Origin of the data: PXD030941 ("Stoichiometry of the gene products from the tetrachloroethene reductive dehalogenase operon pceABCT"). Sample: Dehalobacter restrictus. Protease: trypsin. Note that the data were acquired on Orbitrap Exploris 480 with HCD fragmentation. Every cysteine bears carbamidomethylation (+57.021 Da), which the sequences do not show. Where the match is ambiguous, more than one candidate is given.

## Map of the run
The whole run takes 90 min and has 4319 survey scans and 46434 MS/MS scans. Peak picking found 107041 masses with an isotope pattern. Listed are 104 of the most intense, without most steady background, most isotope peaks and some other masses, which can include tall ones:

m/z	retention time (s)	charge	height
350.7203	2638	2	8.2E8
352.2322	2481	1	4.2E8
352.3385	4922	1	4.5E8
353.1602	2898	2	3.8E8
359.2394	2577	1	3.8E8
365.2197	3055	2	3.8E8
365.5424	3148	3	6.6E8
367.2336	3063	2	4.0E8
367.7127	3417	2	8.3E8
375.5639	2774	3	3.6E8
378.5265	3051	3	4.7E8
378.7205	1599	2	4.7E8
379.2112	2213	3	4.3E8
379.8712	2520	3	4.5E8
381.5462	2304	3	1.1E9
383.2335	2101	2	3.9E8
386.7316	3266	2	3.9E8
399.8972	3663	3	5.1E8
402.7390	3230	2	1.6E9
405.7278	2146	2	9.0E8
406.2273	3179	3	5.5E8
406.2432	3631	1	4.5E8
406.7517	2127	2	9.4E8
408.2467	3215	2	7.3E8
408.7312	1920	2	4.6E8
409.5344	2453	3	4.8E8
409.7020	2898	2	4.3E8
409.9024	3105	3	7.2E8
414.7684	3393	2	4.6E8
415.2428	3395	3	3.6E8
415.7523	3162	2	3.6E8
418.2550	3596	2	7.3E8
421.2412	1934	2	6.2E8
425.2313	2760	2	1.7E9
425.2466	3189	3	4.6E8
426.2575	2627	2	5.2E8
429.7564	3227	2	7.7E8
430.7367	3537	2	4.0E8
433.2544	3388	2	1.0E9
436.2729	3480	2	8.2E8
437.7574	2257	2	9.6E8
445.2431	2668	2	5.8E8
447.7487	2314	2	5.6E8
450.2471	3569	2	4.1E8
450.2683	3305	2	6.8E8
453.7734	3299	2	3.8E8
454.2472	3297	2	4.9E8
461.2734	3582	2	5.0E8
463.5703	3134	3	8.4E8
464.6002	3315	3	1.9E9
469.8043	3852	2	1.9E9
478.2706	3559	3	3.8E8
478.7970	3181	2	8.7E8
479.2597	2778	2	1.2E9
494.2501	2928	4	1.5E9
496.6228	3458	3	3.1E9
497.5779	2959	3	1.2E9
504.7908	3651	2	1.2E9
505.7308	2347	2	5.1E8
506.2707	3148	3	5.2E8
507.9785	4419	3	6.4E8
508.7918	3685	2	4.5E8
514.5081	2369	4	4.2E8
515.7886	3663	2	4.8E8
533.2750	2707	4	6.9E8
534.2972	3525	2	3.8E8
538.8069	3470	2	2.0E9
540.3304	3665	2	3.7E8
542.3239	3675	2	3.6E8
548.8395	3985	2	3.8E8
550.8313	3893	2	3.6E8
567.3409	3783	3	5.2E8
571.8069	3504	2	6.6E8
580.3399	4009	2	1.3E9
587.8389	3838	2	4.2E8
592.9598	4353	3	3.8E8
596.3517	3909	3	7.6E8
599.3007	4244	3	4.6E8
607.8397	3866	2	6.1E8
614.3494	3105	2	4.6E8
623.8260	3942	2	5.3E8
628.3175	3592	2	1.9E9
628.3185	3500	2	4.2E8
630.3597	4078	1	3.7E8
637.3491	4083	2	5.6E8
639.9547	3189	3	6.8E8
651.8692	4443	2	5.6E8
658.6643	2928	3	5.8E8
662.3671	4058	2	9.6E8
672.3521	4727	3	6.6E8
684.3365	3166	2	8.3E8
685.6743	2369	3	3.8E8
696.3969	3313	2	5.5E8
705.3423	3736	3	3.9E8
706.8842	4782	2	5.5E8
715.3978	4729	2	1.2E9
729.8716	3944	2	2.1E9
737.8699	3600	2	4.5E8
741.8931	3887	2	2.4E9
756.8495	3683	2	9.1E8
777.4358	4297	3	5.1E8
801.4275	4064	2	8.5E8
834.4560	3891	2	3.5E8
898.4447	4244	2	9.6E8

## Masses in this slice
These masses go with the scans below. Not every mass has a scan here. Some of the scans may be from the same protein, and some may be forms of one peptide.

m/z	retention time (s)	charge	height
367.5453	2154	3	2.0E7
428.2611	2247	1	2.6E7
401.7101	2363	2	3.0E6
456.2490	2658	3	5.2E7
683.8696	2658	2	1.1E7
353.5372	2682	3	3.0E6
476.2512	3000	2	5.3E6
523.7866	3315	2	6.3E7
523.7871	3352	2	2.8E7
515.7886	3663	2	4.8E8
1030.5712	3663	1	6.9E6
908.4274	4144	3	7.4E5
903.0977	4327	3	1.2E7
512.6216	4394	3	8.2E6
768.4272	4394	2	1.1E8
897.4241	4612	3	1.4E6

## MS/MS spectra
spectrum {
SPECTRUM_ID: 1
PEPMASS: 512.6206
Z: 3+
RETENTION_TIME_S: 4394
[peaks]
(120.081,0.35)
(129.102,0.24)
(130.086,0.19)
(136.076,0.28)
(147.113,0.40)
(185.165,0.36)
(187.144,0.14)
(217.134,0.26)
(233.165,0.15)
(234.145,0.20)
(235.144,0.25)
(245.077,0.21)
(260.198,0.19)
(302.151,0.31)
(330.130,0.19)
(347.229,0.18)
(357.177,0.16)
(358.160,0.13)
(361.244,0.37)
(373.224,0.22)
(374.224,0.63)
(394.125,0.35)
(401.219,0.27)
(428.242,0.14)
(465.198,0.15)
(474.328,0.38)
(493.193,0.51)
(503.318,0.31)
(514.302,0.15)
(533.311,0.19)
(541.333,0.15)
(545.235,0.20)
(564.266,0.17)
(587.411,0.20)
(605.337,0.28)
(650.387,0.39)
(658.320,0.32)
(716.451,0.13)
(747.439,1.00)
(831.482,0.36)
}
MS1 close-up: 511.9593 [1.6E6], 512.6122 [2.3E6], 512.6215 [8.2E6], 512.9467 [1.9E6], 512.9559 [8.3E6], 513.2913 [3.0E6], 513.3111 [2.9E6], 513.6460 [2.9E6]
What it could be:
* IGADFATIPFGVLSK 99%
Source protein: Probable transaldolase (fsa, A0A857DM02)
Ions assigned: y1 (147.11) | y2 (234.15) | y3 (347.23) | y5 (503.32) | y6 (650.39) | y7 (747.44) | y7++ (374.22) | b4 (357.18) | y1-H2O (129.10) | y1-NH3 (130.09) | b7-H2O (658.32) | int(PFG) (302.15) | int(PFGV) (401.22) | int(PFGVL) (514.30) | Imm-F (120.08)

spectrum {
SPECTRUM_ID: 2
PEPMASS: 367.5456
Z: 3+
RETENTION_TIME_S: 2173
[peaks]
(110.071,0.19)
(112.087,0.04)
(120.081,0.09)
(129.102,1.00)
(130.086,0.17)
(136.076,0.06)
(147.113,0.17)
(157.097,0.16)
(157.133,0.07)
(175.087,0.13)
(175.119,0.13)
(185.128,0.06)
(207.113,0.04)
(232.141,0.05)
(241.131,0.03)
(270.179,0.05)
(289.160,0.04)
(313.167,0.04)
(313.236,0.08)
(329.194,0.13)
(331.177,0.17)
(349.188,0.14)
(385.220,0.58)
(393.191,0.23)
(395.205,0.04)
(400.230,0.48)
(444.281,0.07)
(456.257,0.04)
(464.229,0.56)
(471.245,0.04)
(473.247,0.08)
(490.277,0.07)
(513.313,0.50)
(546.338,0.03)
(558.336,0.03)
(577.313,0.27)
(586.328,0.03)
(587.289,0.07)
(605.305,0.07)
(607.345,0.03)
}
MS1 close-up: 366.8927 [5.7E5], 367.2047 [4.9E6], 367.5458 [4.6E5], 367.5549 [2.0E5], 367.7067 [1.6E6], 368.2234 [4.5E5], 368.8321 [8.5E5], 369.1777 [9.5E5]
What it could be:
* HPVHVLEAAK 60%
* something else 40%
Source protein: Probable transaldolase (fsa, A0A857DM02), if the peptide is right
Ions assigned: y1 (147.11) | b4 (471.25) | y1-H2O (129.10) | y1-NH3 (130.09) | y5-H2O (513.31) | Imm-H (110.07)

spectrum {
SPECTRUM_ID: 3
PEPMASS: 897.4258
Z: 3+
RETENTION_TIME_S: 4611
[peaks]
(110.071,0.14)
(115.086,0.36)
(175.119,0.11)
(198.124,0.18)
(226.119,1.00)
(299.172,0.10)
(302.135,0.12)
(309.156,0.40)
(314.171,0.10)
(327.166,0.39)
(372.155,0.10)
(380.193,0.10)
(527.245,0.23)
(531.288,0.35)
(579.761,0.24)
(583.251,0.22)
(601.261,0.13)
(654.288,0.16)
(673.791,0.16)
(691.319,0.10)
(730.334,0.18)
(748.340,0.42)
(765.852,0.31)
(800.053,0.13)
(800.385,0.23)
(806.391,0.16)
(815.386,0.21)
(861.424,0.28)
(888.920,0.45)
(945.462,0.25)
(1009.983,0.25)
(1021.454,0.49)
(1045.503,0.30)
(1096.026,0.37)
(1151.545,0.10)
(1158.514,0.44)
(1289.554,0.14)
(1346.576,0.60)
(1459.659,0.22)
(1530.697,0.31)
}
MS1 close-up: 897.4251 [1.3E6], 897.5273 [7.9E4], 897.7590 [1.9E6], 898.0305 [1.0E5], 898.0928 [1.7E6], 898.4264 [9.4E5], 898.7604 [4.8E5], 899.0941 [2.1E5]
What it could be:
* [-17.0265]-QYPQTAEIFVALGMHCLGCPSATR 99%
Source protein: DUF1858 domain-containing protein (GQ588_11425, A0A857DKF1)
Ions assigned: y1 (175.12) | y5 (531.29) | y6 (691.32) | y7 (748.34) | y8 (861.42) | y9 (1021.45) | y10 (1158.51) | y10++ (579.76) | y11 (1289.55) | y12 (1346.58) | y12++ (673.79) | y13 (1459.66) | y13++ (730.33) | y14 (1530.70) | y14++ (765.85) | y15++ (815.39) | y16++ (888.92) | y17++ (945.46) | y18++ (1009.98) | y19++ (1045.50) | y20++ (1096.03) | b3 (372.16) | b5 (601.26) | y21-NH3++ (1151.55) | b5-H2O (583.25) | b6-H2O (654.29) | int(PQ-CO) (198.12) | int(PQ) (226.12) | int(TAE) (302.14) | int(PQT-H2O) (309.16) | int(AEI) (314.17) | int(PQT) (327.17) | int(PQTAE) (527.25) | Imm-H (110.07)

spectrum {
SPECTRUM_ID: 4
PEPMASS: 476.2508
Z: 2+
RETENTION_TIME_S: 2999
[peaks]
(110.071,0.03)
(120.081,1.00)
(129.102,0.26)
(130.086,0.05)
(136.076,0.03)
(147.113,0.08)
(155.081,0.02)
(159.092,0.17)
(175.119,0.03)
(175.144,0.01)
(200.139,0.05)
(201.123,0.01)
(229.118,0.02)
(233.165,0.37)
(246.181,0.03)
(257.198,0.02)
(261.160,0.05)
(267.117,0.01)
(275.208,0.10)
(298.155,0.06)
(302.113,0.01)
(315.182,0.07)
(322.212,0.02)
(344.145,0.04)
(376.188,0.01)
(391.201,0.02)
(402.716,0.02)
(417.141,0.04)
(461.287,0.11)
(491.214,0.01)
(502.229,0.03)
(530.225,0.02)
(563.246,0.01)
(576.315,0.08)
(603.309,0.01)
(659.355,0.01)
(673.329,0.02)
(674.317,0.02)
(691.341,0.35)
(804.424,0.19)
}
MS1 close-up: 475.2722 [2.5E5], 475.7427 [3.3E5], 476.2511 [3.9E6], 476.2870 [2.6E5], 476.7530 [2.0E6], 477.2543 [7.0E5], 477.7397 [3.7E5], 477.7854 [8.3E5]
What it could be:
* FLDDWKK 99%
Source protein: Probable transaldolase (fsa, A0A857DM02)
Ions assigned: y1 (147.11) | y2 (275.21) | y3 (461.29) | y4 (576.32) | y5 (691.34) | y6 (804.42) | y6++ (402.72) | b2 (261.16) | b3 (376.19) | b4 (491.21) | y1-H2O (129.10) | y1-NH3 (130.09) | y2-H2O (257.20) | y5-H2O (673.33) | y5-NH3 (674.32) | a2 (233.17) | int(LD-CO) (201.12) | int(LD) (229.12) | int(DW) (302.11) | int(WK) (315.18) | int(LDD) (344.15) | int(DDW) (417.14) | int(LDDW) (530.23) | Imm-F (120.08) | Imm-W (159.09)

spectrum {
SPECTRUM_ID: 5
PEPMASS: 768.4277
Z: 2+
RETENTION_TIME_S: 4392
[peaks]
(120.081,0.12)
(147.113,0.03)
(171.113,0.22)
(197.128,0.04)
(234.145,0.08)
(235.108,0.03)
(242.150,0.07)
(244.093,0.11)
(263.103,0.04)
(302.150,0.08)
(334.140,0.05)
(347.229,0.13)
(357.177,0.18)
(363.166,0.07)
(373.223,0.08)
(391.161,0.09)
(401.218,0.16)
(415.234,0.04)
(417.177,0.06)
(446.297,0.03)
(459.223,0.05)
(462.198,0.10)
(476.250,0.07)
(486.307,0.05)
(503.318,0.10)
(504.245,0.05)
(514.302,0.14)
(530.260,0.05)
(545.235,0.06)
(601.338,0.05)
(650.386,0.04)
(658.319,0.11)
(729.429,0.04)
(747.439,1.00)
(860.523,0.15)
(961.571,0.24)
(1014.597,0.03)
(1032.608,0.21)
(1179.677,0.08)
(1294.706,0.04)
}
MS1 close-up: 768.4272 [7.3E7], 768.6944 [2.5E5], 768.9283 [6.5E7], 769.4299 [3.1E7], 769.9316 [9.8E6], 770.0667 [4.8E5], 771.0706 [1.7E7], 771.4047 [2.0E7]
Same neutral mass as scan 1, at another charge and at about the same time. The peaks in common include that scan's b4, y1, y2, y3, y5, y6 and y7.
What it could be:
* IGADFATIPFGVLSK 99%
Source protein: Probable transaldolase (fsa, A0A857DM02)
Ions assigned: y1 (147.11) | y2 (234.15) | y3 (347.23) | y4 (446.30) | y5 (503.32) | y6 (650.39) | y7 (747.44) | y8 (860.52) | y9 (961.57) | y10 (1032.61) | y11 (1179.68) | y12 (1294.71) | b2 (171.11) | b3 (242.15) | b4 (357.18) | b5 (504.25) | y7-H2O (729.43) | y10-H2O (1014.60) | b7-H2O (658.32) | a5 (476.25) | int(DF-CO) (235.11) | int(GAD) (244.09) | int(DF) (263.10) | int(PFG) (302.15) | int(ADF) (334.14) | int(GADF) (391.16) | int(PFGV) (401.22) | int(IPFG) (415.23) | int(PFGVL) (514.30) | int(PFGVLS) (601.34) | Imm-F (120.08)

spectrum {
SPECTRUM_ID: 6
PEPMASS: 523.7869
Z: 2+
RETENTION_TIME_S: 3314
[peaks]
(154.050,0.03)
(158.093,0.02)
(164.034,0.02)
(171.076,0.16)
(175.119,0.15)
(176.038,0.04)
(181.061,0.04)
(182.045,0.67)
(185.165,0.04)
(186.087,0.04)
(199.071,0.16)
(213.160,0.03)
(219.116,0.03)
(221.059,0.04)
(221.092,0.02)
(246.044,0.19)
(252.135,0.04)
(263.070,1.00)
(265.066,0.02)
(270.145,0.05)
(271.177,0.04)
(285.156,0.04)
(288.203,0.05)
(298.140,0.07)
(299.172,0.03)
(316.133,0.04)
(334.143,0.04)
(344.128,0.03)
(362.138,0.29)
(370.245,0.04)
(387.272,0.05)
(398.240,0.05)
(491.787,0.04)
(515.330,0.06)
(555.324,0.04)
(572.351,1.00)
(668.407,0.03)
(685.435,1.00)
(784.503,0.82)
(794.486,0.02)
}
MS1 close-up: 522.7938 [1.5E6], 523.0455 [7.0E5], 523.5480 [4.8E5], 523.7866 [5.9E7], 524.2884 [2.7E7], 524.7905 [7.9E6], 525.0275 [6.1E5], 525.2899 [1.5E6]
What it could be:
* DM[+15.9949]VIGQVLR 99%
Source protein: DUF1858 domain-containing protein (GQ588_11425, A0A857DKF1)
Ions assigned: y1 (175.12) | y2 (288.20) | y3 (387.27) | y4 (515.33) | y5 (572.35) | y6 (685.44) | y7 (784.50) | b2 (263.07) | b3 (362.14) | y1-NH3 (158.09) | y2-NH3 (271.18) | y3-NH3 (370.25) | y5-NH3 (555.32) | y6-NH3 (668.41) | b2-CH4SO (199.07) | b3-CH4SO (298.14) | b3-H2O (344.13) | a3 (334.14) | prec-CH4SO++ (491.79) | int(VI-CO) (185.17) | int(GQ) (186.09) | int(VI) (213.16) | int(GQV) (285.16) | int(IGQ) (299.17) | int(VIGQ) (398.24)

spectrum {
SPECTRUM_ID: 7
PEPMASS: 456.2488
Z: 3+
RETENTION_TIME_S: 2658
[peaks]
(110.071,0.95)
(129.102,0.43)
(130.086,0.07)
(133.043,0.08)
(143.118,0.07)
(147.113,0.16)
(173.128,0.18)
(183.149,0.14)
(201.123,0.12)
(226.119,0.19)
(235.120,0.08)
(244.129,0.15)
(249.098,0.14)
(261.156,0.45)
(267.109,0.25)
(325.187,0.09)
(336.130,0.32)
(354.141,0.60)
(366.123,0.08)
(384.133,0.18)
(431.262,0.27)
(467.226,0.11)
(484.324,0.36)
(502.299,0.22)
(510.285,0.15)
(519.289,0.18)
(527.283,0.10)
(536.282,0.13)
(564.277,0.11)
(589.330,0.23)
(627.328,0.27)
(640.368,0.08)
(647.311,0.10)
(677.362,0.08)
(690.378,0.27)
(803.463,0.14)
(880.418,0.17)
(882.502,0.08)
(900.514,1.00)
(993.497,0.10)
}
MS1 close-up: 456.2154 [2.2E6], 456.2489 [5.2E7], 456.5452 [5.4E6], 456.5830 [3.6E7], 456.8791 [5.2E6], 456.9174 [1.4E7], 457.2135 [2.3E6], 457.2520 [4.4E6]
What it could be:
* LSEHPLTSAGINK 99%
Source protein: Probable transaldolase (fsa, A0A857DM02)
Ions assigned: y1 (147.11) | y2 (261.16) | y4 (431.26) | y5 (502.30) | y6 (589.33) | y7 (690.38) | y8 (803.46) | y9 (900.51) | y10++ (519.29) | y12++ (627.33) | b2 (201.12) | b4 (467.23) | b5 (564.28) | b6 (677.36) | b10 (993.50) | y1-H2O (129.10) | y1-NH3 (130.09) | y2-NH3 (244.13) | y9-H2O (882.50) | y10-H2O++ (510.29) | a2 (173.13) | a5 (536.28) | int(HP) (235.12) | int(EH-H2O) (249.10) | int(EH) (267.11) | int(SEH-H2O) (336.13) | int(SEH) (354.14) | int(PLTSAG) (527.28) | Imm-H (110.07)

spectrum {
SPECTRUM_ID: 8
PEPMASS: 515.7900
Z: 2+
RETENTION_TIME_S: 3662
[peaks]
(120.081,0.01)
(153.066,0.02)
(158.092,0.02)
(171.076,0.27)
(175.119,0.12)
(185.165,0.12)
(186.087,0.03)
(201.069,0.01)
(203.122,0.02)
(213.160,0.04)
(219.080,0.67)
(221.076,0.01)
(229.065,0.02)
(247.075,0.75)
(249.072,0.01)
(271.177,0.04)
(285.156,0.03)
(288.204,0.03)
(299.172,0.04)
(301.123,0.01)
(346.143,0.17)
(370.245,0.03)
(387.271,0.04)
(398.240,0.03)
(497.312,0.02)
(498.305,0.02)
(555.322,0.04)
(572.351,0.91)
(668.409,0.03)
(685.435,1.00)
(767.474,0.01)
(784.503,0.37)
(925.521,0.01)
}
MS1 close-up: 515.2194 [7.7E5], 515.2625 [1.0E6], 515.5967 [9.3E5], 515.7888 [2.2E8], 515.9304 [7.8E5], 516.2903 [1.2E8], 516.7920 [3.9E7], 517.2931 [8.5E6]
Relative to scan 6, the neutral mass is about 15.99 Da lighter. The peaks in common include scan 6's y1, y2, y3, y5, y6 and y7. Moved by the same mass: that scan's b2 to 247.08, b3 to 346.14.
What it could be:
* DMVIGQVLR 99%
Source protein: DUF1858 domain-containing protein (GQ588_11425, A0A857DKF1)
Ions assigned: y1 (175.12) | y2 (288.20) | y3 (387.27) | y5 (572.35) | y6 (685.44) | y7 (784.50) | b2 (247.08) | b3 (346.14) | y1-NH3 (158.09) | y2-NH3 (271.18) | y3-NH3 (370.25) | y4-NH3 (498.31) | y5-NH3 (555.32) | y6-NH3 (668.41) | y7-NH3 (767.47) | b2-H2O (229.07) | a2 (219.08) | int(VI-CO) (185.17) | int(GQ) (186.09) | int(VI) (213.16) | int(GQV) (285.16) | int(IGQ) (299.17) | int(VIGQ) (398.24)

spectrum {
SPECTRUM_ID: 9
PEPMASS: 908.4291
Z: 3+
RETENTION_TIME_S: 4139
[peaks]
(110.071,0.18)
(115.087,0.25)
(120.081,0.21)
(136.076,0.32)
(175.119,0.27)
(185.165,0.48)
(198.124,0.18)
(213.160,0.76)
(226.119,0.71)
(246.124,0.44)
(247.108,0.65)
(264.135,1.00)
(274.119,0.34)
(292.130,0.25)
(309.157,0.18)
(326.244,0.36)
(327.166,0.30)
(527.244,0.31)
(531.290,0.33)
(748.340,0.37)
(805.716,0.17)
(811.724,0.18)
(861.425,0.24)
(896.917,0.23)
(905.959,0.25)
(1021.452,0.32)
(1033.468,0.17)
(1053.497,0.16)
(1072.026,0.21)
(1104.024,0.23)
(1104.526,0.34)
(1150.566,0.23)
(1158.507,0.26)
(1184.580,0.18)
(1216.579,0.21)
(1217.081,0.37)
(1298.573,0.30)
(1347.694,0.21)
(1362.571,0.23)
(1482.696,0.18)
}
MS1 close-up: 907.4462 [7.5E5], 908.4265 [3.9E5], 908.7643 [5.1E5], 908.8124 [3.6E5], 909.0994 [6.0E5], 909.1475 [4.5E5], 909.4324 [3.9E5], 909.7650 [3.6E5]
Relative to scan 3, the neutral mass is about 33.01 Da heavier. Shared peaks include scan 3's y1, y5, y7, y8, y9 and y10.
What it could be:
* QYPQTAEIFVALGM[+15.9949]HCLGCPSATR 90%
Source protein: DUF1858 domain-containing protein (GQ588_11425, A0A857DKF1)
Ions assigned: y1 (175.12) | y5 (531.29) | y7 (748.34) | y8 (861.43) | y9 (1021.45) | y10 (1158.51) | y12 (1362.57) | y16++ (896.92) | y19++ (1053.50) | y20++ (1104.02) | y22++ (1216.58) | b2 (292.13) | y12-CH4SO (1298.57) | y14-CH4SO (1482.70) | y20-CH4SO++ (1072.03) | y22-CH4SO++ (1184.58) | b2-H2O (274.12) | a2 (264.14) | int(PQ-CO) (198.12) | int(PQ) (226.12) | int(PQT-H2O) (309.16) | int(PQT) (327.17) | int(PQTAE) (527.24) | Imm-H (110.07) | Imm-F (120.08) | Imm-Y (136.08) | y20++ 13C (1104.53) | y22++ 13C (1217.08)

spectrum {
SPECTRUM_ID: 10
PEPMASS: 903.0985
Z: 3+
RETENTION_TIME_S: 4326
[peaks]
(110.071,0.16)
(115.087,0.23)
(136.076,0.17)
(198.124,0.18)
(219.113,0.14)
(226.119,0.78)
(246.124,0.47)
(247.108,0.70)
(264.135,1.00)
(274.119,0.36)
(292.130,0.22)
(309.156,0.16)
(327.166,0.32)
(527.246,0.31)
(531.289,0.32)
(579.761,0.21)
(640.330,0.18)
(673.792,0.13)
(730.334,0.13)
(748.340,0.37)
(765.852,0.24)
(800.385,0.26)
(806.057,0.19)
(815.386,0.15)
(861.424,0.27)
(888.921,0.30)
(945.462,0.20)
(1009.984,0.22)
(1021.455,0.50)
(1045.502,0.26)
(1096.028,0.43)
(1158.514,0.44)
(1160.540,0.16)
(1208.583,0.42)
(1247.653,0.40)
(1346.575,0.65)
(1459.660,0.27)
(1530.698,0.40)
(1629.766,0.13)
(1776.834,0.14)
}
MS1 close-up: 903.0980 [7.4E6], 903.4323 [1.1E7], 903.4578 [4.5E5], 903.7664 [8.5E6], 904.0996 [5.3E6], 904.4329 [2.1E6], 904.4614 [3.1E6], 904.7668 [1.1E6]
Against scan 9, the neutral mass is about 15.99 Da lighter. Recurring here: scan 9's b2, y5, y7, y8, y9 and y10. Shifted by that mass, divided by the ion's charge: that scan's y12 to 1346.58, y16++ to 888.92, y19++ to 1045.50, y20++ to 1096.03, y22++ to 1208.58.
What it could be:
* QYPQTAEIFVALGMHCLGCPSATR 99%
Source protein: DUF1858 domain-containing protein (GQ588_11425, A0A857DKF1)
Ions assigned: y5 (531.29) | y7 (748.34) | y8 (861.42) | y9 (1021.46) | y10 (1158.51) | y10++ (579.76) | y12 (1346.58) | y12++ (673.79) | y13 (1459.66) | y13++ (730.33) | y14 (1530.70) | y14++ (765.85) | y15 (1629.77) | y15++ (815.39) | y16 (1776.83) | y16++ (888.92) | y17++ (945.46) | y18++ (1009.98) | y19++ (1045.50) | y20++ (1096.03) | y22++ (1208.58) | y22+++ (806.06) | b2 (292.13) | b2-H2O (274.12) | a2 (264.14) | int(PQ-CO) (198.12) | int(PQ) (226.12) | int(PQT-H2O) (309.16) | int(PQT) (327.17) | int(PQTAE) (527.25) | int(PQTAEI) (640.33) | Imm-H (110.07) | Imm-Y (136.08)

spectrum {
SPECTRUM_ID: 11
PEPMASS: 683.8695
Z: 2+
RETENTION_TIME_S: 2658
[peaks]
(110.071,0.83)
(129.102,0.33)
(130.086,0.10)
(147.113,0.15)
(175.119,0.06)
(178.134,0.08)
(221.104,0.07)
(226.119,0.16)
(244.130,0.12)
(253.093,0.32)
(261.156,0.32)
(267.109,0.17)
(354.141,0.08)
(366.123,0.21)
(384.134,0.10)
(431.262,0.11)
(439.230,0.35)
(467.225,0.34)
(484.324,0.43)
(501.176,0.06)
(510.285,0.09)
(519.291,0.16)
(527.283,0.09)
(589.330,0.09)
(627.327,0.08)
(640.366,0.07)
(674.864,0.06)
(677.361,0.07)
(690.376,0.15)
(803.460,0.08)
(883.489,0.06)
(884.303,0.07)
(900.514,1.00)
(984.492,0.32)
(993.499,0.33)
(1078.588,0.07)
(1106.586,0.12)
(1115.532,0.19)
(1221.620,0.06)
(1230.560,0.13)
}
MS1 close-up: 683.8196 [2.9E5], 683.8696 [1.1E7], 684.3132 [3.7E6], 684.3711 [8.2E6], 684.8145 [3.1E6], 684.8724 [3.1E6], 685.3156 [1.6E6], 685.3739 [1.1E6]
Same neutral mass as scan 7, at another charge and at about the same time. Shared peaks include that scan's y2, y4, y6, y7, y8, y9, y10++ and y12++.
What it could be:
* LSEHPLTSAGINK 99%
Source protein: Probable transaldolase (fsa, A0A857DM02)
Ions assigned: y1 (147.11) | y2 (261.16) | y4 (431.26) | y6 (589.33) | y7 (690.38) | y8 (803.46) | y9 (900.51) | y10++ (519.29) | y12++ (627.33) | b4 (467.23) | b6 (677.36) | b10 (993.50) | b11 (1106.59) | y1-H2O (129.10) | y1-NH3 (130.09) | y2-NH3 (244.13) | y9-NH3 (883.49) | y10-H2O++ (510.29) | a4 (439.23) | a11 (1078.59) | prec-H2O++ (674.86) | int(EH) (267.11) | int(SEH) (354.14) | int(PLTSAG) (527.28) | Imm-H (110.07)
Likely interfering peptide: HDMPCQDPIVR (2+), giving y1 (175.12) | b2 (253.09) | b3 (384.13) | y4 (484.32) | b7 (884.30) | y8 (984.49) | y9 (1115.53) | y10 (1230.56)

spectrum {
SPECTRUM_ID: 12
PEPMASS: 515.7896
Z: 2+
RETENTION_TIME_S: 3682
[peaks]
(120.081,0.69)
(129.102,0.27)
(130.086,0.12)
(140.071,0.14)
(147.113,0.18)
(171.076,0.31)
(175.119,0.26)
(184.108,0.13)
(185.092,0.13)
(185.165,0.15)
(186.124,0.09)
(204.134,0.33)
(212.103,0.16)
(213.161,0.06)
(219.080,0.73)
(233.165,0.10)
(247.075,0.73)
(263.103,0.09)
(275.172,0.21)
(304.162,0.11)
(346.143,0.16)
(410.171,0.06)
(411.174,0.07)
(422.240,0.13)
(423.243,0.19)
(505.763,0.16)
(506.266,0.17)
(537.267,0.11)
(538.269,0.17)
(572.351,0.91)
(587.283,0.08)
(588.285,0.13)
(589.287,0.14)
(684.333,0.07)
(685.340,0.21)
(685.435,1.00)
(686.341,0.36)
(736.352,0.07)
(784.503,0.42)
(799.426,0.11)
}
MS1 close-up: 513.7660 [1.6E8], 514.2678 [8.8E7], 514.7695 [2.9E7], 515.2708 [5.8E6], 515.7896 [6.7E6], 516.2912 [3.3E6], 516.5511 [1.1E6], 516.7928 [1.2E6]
Same precursor as scan 8 and at about the same time. Recurring here: that scan's b2, b3, y1, y5, y6 and y7.
What it could be:
* DMVIGQVLR 95%
Source protein: DUF1858 domain-containing protein (GQ588_11425, A0A857DKF1)
Ions assigned: y1 (175.12) | y5 (572.35) | y6 (685.44) | y7 (784.50) | b2 (247.08) | b3 (346.14) | a2 (219.08) | int(VI-CO) (185.17) | int(VI) (213.16)

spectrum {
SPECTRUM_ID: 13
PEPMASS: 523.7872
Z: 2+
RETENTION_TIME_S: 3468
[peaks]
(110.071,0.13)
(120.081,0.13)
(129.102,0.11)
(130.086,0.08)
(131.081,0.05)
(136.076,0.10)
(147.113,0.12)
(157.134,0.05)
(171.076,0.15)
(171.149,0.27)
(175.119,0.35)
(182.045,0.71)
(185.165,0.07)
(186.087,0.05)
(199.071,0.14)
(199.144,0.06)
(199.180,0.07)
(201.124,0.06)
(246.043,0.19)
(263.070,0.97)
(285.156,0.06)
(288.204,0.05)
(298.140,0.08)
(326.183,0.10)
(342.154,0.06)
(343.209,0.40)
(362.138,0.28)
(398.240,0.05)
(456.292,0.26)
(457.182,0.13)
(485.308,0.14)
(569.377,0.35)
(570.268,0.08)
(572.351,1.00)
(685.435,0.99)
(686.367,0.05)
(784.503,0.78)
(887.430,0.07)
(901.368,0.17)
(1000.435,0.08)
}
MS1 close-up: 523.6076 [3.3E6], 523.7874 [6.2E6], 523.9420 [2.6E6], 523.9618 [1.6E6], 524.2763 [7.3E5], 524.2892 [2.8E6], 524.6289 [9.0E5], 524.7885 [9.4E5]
The same precursor as scan 6, but 3 min later. Shared peaks include scan 6's b2, b3, y1, y2, y5, y6 and y7.
What it could be:
* DM[+15.9949]VIGQVLR 99%
Source protein: DUF1858 domain-containing protein (GQ588_11425, A0A857DKF1)
Ions assigned: y1 (175.12) | y2 (288.20) | y5 (572.35) | y6 (685.44) | y7 (784.50) | b2 (263.07) | b3 (362.14) | b2-CH4SO (199.07) | b3-CH4SO (298.14) | int(GQ) (186.09) | int(GQV) (285.16) | int(VIGQ) (398.24)
Likely interfering peptide: FGHDIDTDVIIPAR (3+), giving b3 (342.15) | y3 (343.21) | y4 (456.29) | b4 (457.18) | y5 (569.38) | b5 (570.27) | b8 (901.37) | b9 (1000.44)

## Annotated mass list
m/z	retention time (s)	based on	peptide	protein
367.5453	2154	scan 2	HPVHVLEAAK (uncertain)	fsa, if the peptide is right
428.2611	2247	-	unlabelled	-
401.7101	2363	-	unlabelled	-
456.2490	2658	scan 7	LSEHPLTSAGINK	fsa
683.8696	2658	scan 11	LSEHPLTSAGINK	fsa
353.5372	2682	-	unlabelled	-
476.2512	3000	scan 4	FLDDWKK	fsa
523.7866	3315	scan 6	DM[+15.9949]VIGQVLR	DUF1858 domain-containing protein (A0A857DKF1)
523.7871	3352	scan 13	DM[+15.9949]VIGQVLR	DUF1858 domain-containing protein (A0A857DKF1)
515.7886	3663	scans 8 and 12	DMVIGQVLR	DUF1858 domain-containing protein (A0A857DKF1)
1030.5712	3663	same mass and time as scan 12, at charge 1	DMVIGQVLR	DUF1858 domain-containing protein (A0A857DKF1)
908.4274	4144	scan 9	QYPQTAEIFVALGM[+15.9949]HCLGCPSATR	DUF1858 domain-containing protein (A0A857DKF1)
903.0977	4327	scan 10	QYPQTAEIFVALGMHCLGCPSATR	DUF1858 domain-containing protein (A0A857DKF1)
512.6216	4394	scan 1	IGADFATIPFGVLSK	fsa
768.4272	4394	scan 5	IGADFATIPFGVLSK	fsa
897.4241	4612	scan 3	[-17.0265]-QYPQTAEIFVALGMHCLGCPSATR	DUF1858 domain-containing protein (A0A857DKF1)

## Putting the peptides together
- Scans 1, 4, 5, 7 and 11: 3 peptides of Probable transaldolase (fsa, A0A857DM02). These scans cover residues 177-211 of its 213 residues. Scan 2 may belong here too.
- Scans 3, 6, 8, 9, 10, 12 and 13: 2 peptides of DUF1858 domain-containing protein (GQ588_11425, A0A857DKF1). These scans cover residues 5-37 of its 64 residues.